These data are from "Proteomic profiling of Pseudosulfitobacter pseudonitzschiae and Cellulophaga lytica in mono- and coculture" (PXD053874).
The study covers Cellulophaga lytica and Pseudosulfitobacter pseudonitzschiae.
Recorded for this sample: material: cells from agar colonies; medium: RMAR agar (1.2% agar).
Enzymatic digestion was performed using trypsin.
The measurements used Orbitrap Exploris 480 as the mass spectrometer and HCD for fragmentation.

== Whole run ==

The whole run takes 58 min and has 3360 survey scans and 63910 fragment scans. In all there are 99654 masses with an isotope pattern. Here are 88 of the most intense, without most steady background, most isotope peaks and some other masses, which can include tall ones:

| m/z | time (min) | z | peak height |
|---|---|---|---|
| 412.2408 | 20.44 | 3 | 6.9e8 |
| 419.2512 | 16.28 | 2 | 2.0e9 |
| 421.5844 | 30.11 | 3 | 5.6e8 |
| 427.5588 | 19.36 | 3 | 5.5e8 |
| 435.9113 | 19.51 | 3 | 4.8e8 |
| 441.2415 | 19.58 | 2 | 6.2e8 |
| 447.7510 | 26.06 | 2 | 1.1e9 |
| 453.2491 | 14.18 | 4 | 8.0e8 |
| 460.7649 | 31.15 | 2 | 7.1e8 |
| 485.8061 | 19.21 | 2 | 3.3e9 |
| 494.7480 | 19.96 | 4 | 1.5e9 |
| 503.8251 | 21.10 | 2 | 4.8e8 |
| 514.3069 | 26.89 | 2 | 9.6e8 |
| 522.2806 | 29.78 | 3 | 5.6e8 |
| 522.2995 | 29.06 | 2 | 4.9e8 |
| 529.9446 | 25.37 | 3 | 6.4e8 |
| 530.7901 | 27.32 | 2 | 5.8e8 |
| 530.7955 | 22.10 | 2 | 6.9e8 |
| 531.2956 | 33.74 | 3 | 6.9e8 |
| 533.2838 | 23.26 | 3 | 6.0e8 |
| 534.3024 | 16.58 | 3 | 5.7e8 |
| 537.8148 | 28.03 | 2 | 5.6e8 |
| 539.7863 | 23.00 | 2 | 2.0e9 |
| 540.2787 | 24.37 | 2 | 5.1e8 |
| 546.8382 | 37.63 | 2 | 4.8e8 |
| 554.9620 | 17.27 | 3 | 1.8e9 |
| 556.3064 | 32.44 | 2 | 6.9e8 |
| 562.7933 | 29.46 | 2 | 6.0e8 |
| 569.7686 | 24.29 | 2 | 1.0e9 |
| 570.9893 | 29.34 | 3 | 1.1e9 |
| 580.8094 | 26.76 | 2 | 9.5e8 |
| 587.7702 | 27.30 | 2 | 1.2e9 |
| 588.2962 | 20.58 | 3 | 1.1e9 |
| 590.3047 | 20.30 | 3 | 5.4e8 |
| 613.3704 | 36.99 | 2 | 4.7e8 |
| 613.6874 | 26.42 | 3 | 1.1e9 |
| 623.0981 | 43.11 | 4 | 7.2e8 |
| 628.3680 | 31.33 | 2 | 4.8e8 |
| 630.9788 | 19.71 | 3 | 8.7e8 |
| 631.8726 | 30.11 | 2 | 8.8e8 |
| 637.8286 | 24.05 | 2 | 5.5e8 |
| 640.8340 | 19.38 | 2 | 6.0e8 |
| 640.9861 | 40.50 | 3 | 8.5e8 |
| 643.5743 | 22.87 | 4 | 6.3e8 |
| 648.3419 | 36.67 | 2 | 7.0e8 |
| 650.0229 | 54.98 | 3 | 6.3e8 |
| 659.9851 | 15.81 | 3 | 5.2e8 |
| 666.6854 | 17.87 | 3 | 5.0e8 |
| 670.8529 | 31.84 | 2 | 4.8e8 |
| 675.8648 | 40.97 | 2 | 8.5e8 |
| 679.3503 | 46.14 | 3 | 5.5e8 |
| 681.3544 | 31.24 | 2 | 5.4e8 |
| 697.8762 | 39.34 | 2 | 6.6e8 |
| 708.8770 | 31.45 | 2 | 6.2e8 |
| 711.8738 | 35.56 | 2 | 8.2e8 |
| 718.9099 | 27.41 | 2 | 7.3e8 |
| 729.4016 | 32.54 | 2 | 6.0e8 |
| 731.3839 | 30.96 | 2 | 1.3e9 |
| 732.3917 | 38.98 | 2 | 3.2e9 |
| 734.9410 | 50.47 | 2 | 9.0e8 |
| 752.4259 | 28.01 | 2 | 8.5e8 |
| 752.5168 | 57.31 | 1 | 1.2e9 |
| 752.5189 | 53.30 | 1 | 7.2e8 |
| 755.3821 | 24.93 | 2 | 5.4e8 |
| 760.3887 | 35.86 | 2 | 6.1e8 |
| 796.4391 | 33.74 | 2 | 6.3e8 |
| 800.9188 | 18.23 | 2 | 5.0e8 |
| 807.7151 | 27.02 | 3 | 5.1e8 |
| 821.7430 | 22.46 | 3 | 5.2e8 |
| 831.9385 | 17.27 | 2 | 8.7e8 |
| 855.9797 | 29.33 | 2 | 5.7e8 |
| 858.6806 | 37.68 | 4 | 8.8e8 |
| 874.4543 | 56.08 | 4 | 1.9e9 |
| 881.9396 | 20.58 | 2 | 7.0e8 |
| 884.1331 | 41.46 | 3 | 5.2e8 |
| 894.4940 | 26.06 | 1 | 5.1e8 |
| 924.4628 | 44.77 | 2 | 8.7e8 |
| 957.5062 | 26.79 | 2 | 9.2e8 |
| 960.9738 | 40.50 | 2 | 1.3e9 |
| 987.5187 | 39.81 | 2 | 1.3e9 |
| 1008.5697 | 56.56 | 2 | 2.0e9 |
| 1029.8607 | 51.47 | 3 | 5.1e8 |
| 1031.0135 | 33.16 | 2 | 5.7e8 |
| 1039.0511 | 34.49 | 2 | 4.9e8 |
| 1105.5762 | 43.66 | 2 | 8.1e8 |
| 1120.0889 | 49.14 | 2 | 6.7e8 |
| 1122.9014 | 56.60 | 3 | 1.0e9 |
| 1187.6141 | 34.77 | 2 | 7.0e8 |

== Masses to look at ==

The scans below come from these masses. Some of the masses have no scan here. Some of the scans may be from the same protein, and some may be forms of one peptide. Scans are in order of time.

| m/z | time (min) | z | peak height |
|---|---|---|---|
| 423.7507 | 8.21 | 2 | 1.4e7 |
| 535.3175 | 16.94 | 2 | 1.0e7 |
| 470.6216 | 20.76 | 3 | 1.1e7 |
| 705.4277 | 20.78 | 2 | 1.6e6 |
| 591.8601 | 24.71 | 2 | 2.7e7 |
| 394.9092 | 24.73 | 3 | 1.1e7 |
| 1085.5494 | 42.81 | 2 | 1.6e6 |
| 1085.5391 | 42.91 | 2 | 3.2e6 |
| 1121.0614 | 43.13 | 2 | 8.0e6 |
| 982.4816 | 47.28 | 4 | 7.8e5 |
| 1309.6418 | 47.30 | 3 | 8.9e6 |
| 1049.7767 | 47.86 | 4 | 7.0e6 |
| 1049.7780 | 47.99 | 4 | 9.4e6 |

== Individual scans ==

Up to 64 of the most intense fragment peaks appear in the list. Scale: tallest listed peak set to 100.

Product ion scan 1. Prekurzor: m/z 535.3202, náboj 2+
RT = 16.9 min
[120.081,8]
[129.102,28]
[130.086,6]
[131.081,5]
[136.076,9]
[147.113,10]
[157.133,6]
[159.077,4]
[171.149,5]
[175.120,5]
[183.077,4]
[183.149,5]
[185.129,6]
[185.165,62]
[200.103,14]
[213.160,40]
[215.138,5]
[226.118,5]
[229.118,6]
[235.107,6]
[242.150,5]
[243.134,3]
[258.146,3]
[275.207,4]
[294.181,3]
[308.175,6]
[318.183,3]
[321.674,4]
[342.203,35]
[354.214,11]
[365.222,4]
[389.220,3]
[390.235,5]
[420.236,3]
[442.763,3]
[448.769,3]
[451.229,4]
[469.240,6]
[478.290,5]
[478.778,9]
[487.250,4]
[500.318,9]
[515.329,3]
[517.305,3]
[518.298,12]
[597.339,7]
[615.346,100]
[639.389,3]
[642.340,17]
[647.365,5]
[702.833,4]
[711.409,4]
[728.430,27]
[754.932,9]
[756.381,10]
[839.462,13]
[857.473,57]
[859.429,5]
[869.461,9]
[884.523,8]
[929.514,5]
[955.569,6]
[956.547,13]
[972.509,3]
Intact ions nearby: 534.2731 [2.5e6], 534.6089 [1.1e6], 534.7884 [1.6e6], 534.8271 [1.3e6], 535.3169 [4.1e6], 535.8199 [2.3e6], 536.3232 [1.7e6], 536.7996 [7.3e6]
Best candidate: LVELPGAKDK
Estimated probability: 0.99
From: Multifunctional fusion protein (secD, F0RGC4)
Peak annotations: {"y6": 615.346, "a2": 185.165, "y8": 857.473, "b2": 213.160, "b3": 342.203, "y1-H2O": 129.102, "y7": 728.430, "y9": 956.547, "y8-H2O": 839.462, "y5": 518.298, "internal PGAK": 354.214, "y1": 147.113, "y9++": 478.778, "y6-H2O": 597.339, "internal VE": 229.118, "y6++": 308.175, "y1-NH3": 130.086, "internal PGAKD": 469.240, "internal EL-CO": 215.138, "internal PGA": 226.118, "y3": 390.235, "y7-NH3": 711.409, "y8-H2O++": 420.236, "internal EL": 243.134}

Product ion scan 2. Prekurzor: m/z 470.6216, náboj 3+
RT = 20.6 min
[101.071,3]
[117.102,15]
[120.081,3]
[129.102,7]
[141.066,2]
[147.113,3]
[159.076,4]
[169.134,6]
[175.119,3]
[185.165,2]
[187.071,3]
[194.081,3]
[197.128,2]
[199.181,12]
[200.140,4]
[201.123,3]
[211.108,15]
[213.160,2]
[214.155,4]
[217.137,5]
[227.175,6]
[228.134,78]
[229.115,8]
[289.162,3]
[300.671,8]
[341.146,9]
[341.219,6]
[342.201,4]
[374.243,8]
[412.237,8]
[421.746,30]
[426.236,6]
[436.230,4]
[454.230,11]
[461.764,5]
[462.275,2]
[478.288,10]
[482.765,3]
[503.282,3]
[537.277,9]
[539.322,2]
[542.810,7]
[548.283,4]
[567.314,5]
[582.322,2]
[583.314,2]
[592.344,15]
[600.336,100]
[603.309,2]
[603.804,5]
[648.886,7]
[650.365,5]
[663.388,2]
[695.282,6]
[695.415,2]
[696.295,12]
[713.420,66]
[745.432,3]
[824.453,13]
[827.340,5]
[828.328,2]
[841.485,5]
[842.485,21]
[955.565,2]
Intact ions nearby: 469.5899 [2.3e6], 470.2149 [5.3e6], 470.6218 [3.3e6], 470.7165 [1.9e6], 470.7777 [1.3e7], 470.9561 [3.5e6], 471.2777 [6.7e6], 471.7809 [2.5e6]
Against scan 1, the neutral mass is about 340.22 Da heavier. Moved by the same mass, divided by the ion's charge: scan 1's y6 to 955.565 (y9 here), y6++ to 478.288 (y9++ here), y9++ to 648.886 (y12++ here).
Best candidate: ILVELPGAKDKAR
Estimated probability: 0.99
From: Multifunctional fusion protein (secD, F0RGC4)
Peak annotations: {"y8++": 421.746, "y8": 842.485, "y11++": 592.344, "a2": 199.181, "y9++": 478.288, "y10++": 542.810, "y12++": 648.886, "b2": 227.175, "internal LVE": 342.201, "y7": 745.432, "y1": 175.119, "y9": 955.565}
Apparently also in the isolation window: VQIPENIK, charge 2, m/z 470.78; its peaks: y1 147.113, b2 228.134, b3 341.219, y4 503.282, b5 567.314, y5 600.336, y6 713.420

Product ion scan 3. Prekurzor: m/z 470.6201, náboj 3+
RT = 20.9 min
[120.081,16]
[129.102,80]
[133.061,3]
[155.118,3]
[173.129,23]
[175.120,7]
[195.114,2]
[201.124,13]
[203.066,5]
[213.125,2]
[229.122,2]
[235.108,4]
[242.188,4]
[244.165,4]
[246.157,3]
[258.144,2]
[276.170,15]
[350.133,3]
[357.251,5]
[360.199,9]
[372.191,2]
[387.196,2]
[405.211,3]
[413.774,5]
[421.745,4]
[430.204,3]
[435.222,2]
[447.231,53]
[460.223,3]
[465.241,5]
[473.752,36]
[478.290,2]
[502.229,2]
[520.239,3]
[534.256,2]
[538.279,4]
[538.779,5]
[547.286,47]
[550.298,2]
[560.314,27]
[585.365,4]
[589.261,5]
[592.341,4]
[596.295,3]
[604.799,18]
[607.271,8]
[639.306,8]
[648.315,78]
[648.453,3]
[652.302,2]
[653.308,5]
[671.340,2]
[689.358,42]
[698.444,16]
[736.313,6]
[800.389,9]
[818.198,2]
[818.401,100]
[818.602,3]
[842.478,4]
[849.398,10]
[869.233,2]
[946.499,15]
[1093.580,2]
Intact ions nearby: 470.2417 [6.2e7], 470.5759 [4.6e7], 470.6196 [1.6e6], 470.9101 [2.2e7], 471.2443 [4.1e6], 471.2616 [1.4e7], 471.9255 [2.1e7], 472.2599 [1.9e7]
Same precursor as scan 2 and at about the same time. Recurring here: scan 2's y1, y8, y8++, y9++ and y11++.
Best candidate: ILVELPGAKDKAR
Estimated probability: 0.90
From: Multifunctional fusion protein (secD, F0RGC4)
Peak annotations: {"y1": 175.120, "y8++": 421.745, "y11++": 592.341, "y8": 842.478, "y2": 246.157, "y9++": 478.290}
Apparently also in the isolation window: LSDFKEEISNAR, charge 3, m/z 470.24; its peaks: b2 201.124, y3 360.199, y4 447.231, y5 560.314, y6 689.358, y7 818.401, b7 849.398, y8 946.499

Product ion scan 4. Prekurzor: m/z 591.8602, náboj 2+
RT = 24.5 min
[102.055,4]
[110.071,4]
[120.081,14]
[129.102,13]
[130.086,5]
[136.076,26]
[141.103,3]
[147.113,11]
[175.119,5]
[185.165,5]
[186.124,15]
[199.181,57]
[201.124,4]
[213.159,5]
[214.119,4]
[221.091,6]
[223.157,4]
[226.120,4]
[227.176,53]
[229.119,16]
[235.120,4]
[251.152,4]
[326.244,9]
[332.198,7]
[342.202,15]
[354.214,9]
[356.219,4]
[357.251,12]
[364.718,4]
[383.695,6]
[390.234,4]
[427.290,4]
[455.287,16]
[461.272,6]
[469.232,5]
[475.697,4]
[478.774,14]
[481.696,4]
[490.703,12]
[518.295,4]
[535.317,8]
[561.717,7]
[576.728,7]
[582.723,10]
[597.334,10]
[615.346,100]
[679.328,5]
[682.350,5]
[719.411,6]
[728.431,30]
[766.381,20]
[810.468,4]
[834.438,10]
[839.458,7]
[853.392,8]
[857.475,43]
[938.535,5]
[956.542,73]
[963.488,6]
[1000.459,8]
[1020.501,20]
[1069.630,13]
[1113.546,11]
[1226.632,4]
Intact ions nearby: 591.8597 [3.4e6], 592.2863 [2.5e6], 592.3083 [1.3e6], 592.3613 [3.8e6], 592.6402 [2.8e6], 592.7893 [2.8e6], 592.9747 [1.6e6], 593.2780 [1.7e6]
Against scan 1, the neutral mass is about 113.08 Da heavier. The peaks in common include scan 1's y1, y3, y5, y6, y7, y8, y9 and y9++. Shifted by that mass, divided by the ion's charge: scan 1's b2 to 326.244 (b3 here), b3 to 455.287 (b4 here), y6++ to 364.718 (y7++ here).
Best candidate: ILVELPGAKDK
Estimated probability: 0.99
From: Multifunctional fusion protein (secD, F0RGC4)
Peak annotations: {"y6": 615.346, "y9": 956.542, "a2": 199.181, "b2": 227.176, "y8": 857.475, "y7": 728.431, "b4": 455.287, "internal VE": 229.119, "internal LVE": 342.202, "y9++": 478.774, "y10": 1069.630, "y1-H2O": 129.102, "y1": 147.113, "y6-H2O": 597.334, "internal PGAK": 354.214, "b3": 326.244, "y10++": 535.317, "y8-H2O": 839.458, "y4": 461.272, "internal LV-CO": 185.165, "y1-NH3": 130.086, "internal LV": 213.159, "y9-H2O": 938.535, "y3": 390.234, "y7++": 364.718, "imm E": 102.055, "a4": 427.290, "internal PGA": 226.120, "internal VE-CO": 201.124, "y5": 518.295}
Apparently also in the isolation window: YGEDSFQPIK, charge 2, m/z 592.28; its peaks: b2 221.091, y3 357.251, y6 719.411, y7 834.438, y9 1020.501

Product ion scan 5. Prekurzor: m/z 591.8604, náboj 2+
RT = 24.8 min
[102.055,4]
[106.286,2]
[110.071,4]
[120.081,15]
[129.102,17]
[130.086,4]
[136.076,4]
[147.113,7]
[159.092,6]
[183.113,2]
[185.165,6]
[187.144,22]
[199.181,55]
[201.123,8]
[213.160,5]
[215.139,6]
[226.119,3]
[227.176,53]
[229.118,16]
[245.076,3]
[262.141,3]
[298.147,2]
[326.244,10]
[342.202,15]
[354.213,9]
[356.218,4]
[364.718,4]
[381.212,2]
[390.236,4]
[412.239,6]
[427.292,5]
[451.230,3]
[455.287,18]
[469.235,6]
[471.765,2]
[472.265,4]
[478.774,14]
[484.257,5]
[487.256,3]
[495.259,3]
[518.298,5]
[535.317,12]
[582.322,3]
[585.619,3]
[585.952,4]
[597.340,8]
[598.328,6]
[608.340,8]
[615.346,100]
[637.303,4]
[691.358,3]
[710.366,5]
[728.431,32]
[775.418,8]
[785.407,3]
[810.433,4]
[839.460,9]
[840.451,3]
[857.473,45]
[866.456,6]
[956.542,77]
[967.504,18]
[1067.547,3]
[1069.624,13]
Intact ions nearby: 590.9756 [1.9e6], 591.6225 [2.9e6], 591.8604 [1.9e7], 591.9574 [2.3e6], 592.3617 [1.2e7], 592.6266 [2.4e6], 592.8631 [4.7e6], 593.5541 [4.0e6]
The same precursor as scan 4 and at about the same time. The peaks in common include that scan's y6, y7, y7++, y8, y9, y9++, y10 and y10++.
Best candidate: ILVELPGAKDK
Estimated probability: 0.99
From: Multifunctional fusion protein (secD, F0RGC4)
Peak annotations: {"y6": 615.346, "y9": 956.542, "a2": 199.181, "b2": 227.176, "y8": 857.473, "y7": 728.431, "b4": 455.287, "y1-H2O": 129.102, "internal VE": 229.118, "internal LVE": 342.202, "y9++": 478.774, "y10": 1069.624, "y10++": 535.317, "b3": 326.244, "y8-H2O": 839.460, "internal PGAK": 354.213, "internal VE-CO": 201.123, "y6-H2O": 597.340, "y1": 147.113, "internal LV-CO": 185.165, "internal LV": 213.160, "a4": 427.292, "y5": 518.298, "y3": 390.236, "y1-NH3": 130.086, "imm E": 102.055, "y7++": 364.718, "y2": 262.141, "internal PGA": 226.119, "y8-NH3": 840.451}

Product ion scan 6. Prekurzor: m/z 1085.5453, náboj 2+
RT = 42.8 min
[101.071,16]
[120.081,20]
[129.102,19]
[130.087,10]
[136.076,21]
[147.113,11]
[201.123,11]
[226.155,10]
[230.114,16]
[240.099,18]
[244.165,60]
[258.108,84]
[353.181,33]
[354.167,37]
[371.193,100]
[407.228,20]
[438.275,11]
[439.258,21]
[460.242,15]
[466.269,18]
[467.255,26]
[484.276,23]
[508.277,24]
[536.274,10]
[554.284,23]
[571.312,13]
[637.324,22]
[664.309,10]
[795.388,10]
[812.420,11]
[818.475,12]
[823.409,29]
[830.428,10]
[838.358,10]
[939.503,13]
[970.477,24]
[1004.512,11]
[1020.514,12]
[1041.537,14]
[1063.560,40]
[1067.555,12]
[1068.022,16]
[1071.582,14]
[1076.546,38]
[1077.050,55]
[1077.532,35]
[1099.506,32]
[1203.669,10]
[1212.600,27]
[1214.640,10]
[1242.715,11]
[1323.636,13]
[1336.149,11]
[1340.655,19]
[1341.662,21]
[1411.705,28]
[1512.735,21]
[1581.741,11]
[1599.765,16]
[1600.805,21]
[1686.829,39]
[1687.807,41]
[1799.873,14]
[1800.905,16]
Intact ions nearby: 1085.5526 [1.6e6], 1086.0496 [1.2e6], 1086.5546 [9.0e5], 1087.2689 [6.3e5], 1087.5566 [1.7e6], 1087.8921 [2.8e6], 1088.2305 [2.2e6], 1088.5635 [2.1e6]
Best candidate: QELLSSTAQLEFWETYPK
Estimated probability: 0.99
From: Multifunctional fusion protein (secD, F0RGC4)
Peak annotations: {"b3": 371.193, "b2": 258.108, "y2": 244.165, "p-H2O++ 13C": 1077.050, "y14": 1686.829, "p-H2O++": 1076.546, "b3-NH3": 354.167, "b3-H2O": 353.181, "y8": 1099.506, "y6": 823.409, "y11": 1411.705, "y9": 1212.600, "b4-NH3": 467.255, "y7": 970.477, "y4": 508.277, "b4": 484.276, "b5-NH3": 554.284, "y5": 637.324, "y12": 1512.735, "imm Y": 136.076, "y10 13C": 1341.662, "imm F": 120.081, "y3": 407.228, "y1-H2O": 129.102, "y10": 1340.655, "b2-H2O": 240.099, "b4-H2O": 466.269, "a1": 101.071, "y13": 1599.765, "a2": 230.114, "b10": 1071.582, "y15": 1799.873, "b5": 571.312, "y10-NH3": 1323.636, "b8-H2O": 812.420, "y1": 147.113, "y13-H2O": 1581.741, "internal LS": 201.123, "b8": 830.428, "y2-H2O": 226.155, "y1-NH3": 130.087}

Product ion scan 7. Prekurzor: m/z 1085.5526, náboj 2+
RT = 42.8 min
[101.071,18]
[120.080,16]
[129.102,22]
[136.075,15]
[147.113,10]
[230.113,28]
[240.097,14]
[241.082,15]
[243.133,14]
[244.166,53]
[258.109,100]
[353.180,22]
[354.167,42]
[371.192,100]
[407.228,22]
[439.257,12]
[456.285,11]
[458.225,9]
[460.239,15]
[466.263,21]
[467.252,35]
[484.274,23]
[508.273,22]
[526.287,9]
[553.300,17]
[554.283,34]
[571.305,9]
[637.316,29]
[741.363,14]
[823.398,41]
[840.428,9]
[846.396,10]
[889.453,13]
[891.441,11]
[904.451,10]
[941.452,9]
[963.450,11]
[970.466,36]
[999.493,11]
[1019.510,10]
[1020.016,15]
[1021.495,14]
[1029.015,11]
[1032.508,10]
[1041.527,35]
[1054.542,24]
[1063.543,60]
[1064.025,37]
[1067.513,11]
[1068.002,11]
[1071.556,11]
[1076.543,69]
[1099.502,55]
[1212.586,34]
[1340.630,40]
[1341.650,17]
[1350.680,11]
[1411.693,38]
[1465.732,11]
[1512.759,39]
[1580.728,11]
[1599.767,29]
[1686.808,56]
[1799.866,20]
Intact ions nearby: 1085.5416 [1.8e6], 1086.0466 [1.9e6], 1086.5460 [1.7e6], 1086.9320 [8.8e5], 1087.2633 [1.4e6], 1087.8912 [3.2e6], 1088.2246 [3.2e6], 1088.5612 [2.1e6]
Same precursor as scan 6 and at about the same time. Recurring here: that scan's y8, y9, y10, y11, y12, y13, y14 and y15.
Best candidate: QELLSSTAQLEFWETYPK
Estimated probability: 0.90
From: Multifunctional fusion protein (secD, F0RGC4)
Peak annotations: {"b3": 371.192, "b2": 258.109, "p-H2O++": 1076.543, "y14": 1686.808, "y8": 1099.502, "y2": 244.166, "b3-NH3": 354.167, "y6": 823.398, "y10": 1340.630, "y12": 1512.759, "y11": 1411.693, "y7": 970.466, "b4-NH3": 467.252, "y9": 1212.586, "b5-NH3": 554.283, "y5": 637.316, "y13": 1599.767, "a2": 230.113, "b10-NH3": 1054.542, "b4": 484.274, "y3": 407.228, "y4": 508.273, "b3-H2O": 353.180, "y1-H2O": 129.102, "b4-H2O": 466.263, "y15": 1799.866, "a1": 101.071, "b5-H2O": 553.300, "imm F": 120.080, "imm Y": 136.075, "b2-NH3": 241.082, "internal EL": 243.133, "b2-H2O": 240.097, "y17++": 1021.495, "y15-H2O++": 891.441, "b10": 1071.556, "y1": 147.113, "b9-NH3": 941.452, "b5": 571.305}

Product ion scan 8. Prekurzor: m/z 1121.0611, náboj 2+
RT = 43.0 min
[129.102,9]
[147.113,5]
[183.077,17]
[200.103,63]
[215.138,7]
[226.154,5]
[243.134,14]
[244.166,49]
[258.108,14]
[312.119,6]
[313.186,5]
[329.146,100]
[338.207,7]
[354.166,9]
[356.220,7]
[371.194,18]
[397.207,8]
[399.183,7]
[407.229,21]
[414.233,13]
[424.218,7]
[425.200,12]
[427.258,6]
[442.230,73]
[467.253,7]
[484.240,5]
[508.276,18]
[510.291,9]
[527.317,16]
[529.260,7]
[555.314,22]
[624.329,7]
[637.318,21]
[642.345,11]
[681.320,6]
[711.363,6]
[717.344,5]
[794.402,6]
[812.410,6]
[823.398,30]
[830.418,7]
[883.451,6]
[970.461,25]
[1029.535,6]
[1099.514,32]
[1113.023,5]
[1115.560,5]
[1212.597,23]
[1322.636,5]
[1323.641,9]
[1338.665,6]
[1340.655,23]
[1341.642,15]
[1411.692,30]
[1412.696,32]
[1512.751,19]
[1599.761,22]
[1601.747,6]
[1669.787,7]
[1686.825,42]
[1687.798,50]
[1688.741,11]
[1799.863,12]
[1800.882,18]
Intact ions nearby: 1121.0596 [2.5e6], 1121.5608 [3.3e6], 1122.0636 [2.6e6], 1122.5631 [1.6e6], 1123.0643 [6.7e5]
Compared with scan 7, the neutral mass is about 71.02 Da heavier. Shared peaks include scan 7's y8, y9, y10, y11, y12, y13, y14 and y15.
Best candidate: AQELLSSTAQLEFWETYPK
Estimated probability: 0.99
From: Multifunctional fusion protein (secD, F0RGC4)
Peak annotations: {"b3": 329.146, "b4": 442.230, "b2": 200.103, "y2": 244.166, "y14": 1686.825, "y11 13C": 1412.696, "y8": 1099.514, "y11": 1411.692, "y6": 823.398, "y7": 970.461, "y10": 1340.655, "y9": 1212.597, "b5": 555.314, "y13": 1599.761, "y5": 637.318, "y3": 407.229, "y12": 1512.751, "y4": 508.276, "internal QEL": 371.194, "b2-NH3": 183.077, "a5": 527.317, "internal EL": 243.134, "internal QE": 258.108, "a4": 414.233, "y15": 1799.863, "b4-NH3": 425.200, "b6": 642.345, "y1-H2O": 129.102, "y10-NH3": 1323.641, "internal ELL": 356.220, "b8": 830.418, "internal ELL-H2O": 338.207, "b6-H2O": 624.329, "internal EL-CO": 215.138, "y14-NH3": 1669.787, "b4-H2O": 424.218, "b3-NH3": 312.119, "b10": 1029.535, "b8-H2O": 812.410, "b7-H2O": 711.363, "b9-H2O": 883.451, "internal AQL": 313.186, "y1": 147.113, "y2-H2O": 226.154, "y10-H2O": 1322.636}

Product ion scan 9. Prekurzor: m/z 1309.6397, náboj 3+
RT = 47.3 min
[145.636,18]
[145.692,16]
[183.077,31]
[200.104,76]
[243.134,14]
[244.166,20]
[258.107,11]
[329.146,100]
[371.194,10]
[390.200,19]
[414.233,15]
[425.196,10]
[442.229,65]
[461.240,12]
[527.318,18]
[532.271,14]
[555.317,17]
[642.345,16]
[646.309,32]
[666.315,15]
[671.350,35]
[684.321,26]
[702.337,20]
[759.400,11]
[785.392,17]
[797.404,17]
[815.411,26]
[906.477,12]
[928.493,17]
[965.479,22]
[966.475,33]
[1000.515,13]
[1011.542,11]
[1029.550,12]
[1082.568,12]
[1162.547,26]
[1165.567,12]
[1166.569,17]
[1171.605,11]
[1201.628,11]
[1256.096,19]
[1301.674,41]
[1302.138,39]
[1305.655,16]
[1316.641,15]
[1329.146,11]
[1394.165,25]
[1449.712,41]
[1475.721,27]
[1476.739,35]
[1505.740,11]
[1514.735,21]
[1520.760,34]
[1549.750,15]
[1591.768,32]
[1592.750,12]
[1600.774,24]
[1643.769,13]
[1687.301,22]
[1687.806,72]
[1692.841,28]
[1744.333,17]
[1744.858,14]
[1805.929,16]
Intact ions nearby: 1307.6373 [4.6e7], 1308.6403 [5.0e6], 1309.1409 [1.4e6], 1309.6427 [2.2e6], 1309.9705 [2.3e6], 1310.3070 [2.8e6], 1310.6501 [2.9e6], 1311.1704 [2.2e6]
Against scan 8, this peptide measures about 1685.79 Da heavier. Recurring here: scan 8's b2, b3, b4, b5 and b6.
Best candidate: AQELLSSTAQLEFWETYPKNDPNVMQFINAANEK
Estimated probability: 0.90
From: Multifunctional fusion protein (secD, F0RGC4)
Peak annotations: {"b3": 329.146, "b2": 200.104, "y15-NH3": 1687.806, "b4": 442.229, "y24++": 1449.712, "y6": 646.309, "b2-NH3": 183.077, "y13": 1475.721, "y17++": 965.479, "y3": 390.200, "a5": 527.318, "b5": 555.317, "y10 13C": 1166.569, "b6": 642.345, "a4": 414.233, "internal EL": 243.134, "y5": 532.271, "y4": 461.240, "y10": 1165.567, "y8": 906.477, "internal QE": 258.107, "y7": 759.400, "b4-NH3": 425.196, "y7-H2O++": 371.194}

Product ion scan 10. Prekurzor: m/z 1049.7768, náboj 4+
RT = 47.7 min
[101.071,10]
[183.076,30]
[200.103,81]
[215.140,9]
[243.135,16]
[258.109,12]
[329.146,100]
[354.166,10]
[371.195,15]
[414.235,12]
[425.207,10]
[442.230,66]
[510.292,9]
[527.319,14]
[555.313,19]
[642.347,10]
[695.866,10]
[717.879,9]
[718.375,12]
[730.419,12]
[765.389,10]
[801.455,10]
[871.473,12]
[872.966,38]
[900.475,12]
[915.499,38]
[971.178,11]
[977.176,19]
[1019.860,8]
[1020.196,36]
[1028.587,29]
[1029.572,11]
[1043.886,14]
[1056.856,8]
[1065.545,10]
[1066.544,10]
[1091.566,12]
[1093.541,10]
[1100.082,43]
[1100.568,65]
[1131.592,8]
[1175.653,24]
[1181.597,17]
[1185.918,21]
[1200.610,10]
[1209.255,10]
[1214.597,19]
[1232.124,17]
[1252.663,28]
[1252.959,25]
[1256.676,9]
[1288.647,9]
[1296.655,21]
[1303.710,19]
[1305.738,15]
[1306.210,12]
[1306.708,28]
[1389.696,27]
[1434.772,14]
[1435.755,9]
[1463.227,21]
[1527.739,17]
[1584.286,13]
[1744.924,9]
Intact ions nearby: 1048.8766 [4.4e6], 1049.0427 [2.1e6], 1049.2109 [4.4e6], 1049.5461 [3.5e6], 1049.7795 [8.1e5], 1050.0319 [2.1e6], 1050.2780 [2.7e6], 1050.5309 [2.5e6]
Relative to scan 9, this peptide measures about 269.18 Da heavier. Recurring here: that scan's b2, b3, b4, b5 and b6. Moved by the same mass: scan 9's y4 to 730.419 (y6 here), y5 to 801.455 (y7 here), y6 to 915.499 (y8 here), y7 to 1028.587 (y9 here), y8 to 1175.653 (y10 here).
Best candidate: AQELLSSTAQLEFWETYPKNDPNVMQFINAANEKLR
Estimated probability: 0.99
From: Multifunctional fusion protein (secD, F0RGC4)
Peak annotations: {"b3": 329.146, "b2": 200.103, "b4": 442.230, "y19++": 1100.082, "y8": 915.499, "y15++": 872.966, "b2-NH3": 183.076, "y9": 1028.587, "y23++": 1389.696, "y10": 1175.653, "y24++": 1463.227, "y22++": 1296.655, "y31+++": 1214.597, "y11": 1303.710, "b5": 555.313, "y21++": 1232.124, "y25++": 1527.739, "y20++": 1181.597, "internal EL": 243.135, "internal QEL": 371.195, "a5": 527.319, "y12": 1434.772, "y26++": 1584.286, "y6": 730.419, "y12++ 13C": 718.375, "y19-NH3++": 1091.566, "a4": 414.235, "internal QE": 258.109, "imm Q": 101.071, "y7": 801.455, "b4-NH3": 425.207, "b6": 642.347, "internal EL-CO": 215.140, "y15": 1744.924, "y12++": 717.879}

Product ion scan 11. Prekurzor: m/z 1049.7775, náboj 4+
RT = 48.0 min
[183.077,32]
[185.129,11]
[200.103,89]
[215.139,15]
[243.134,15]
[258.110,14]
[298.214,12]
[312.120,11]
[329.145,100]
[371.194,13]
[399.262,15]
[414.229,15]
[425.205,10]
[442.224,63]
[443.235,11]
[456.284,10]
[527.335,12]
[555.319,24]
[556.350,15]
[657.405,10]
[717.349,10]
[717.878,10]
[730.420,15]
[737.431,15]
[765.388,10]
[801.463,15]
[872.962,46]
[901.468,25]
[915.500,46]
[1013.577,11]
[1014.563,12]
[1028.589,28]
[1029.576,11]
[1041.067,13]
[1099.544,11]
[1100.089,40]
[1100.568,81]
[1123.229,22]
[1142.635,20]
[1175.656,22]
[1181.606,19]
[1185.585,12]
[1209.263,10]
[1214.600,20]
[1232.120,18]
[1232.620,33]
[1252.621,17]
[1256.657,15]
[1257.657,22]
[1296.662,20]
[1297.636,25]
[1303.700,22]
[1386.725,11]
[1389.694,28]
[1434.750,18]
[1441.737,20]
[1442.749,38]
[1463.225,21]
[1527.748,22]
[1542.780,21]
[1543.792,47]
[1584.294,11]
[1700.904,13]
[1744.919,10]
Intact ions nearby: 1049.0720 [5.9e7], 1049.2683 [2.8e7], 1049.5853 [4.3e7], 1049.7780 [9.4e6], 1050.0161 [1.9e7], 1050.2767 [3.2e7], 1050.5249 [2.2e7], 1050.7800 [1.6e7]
The same precursor as scan 10 and at about the same time. Recurring here: scan 10's y20++, y21++, y22++, y23++, y24++, y25++, y26++ and y31+++.
Best candidate: AQELLSSTAQLEFWETYPKNDPNVMQFINAANEKLR
Estimated probability: 0.99
From: Multifunctional fusion protein (secD, F0RGC4)
Peak annotations: {"b3": 329.145, "b2": 200.103, "b4": 442.224, "y8": 915.500, "y15++": 872.962, "y19++": 1100.089, "y21++ 13C": 1232.620, "b2-NH3": 183.077, "y9": 1028.589, "y23++": 1389.694, "b9": 901.468, "b5": 555.319, "y25++": 1527.748, "y11": 1303.700, "y10": 1175.656, "y24++": 1463.225, "y22++": 1296.662, "y31+++": 1214.600, "y20++": 1181.606, "y21++": 1232.120, "y12": 1434.750, "y7": 801.463, "internal EL": 243.134, "y6": 730.420, "internal EL-CO": 215.139, "internal QE": 258.110, "internal QEL": 371.194, "y30+++": 1185.585, "y4-H2O": 527.335, "b3-NH3": 312.120, "y26++": 1584.294, "b4-NH3": 425.205, "y12++": 717.878, "y15": 1744.919}

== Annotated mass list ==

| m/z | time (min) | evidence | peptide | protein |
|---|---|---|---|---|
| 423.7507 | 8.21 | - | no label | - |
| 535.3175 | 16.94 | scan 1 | LVELPGAKDK | secD |
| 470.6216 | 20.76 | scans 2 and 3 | ILVELPGAKDKAR | secD |
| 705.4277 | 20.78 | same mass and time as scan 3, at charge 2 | ILVELPGAKDKAR | secD |
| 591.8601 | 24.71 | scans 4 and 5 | ILVELPGAKDK | secD |
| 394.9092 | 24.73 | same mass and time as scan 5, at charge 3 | ILVELPGAKDK | secD |
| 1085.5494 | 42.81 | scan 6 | QELLSSTAQLEFWETYPK | secD |
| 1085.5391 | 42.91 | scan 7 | QELLSSTAQLEFWETYPK | secD |
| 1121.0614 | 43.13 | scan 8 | AQELLSSTAQLEFWETYPK | secD |
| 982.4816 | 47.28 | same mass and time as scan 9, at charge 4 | AQELLSSTAQLEFWETYPKNDPNVMQFINAANEK | secD |
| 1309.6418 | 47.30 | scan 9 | AQELLSSTAQLEFWETYPKNDPNVMQFINAANEK | secD |
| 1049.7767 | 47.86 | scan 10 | AQELLSSTAQLEFWETYPKNDPNVMQFINAANEKLR | secD |
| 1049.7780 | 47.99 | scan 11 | AQELLSSTAQLEFWETYPKNDPNVMQFINAANEKLR | secD |

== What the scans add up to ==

- Scans 1, 2, 3, 4, 5, 6, 7, 8, 9, 10 and 11: 7 peptides of Multifunctional fusion protein (secD, F0RGC4). These scans cover residues 220-268 of its 999 residues.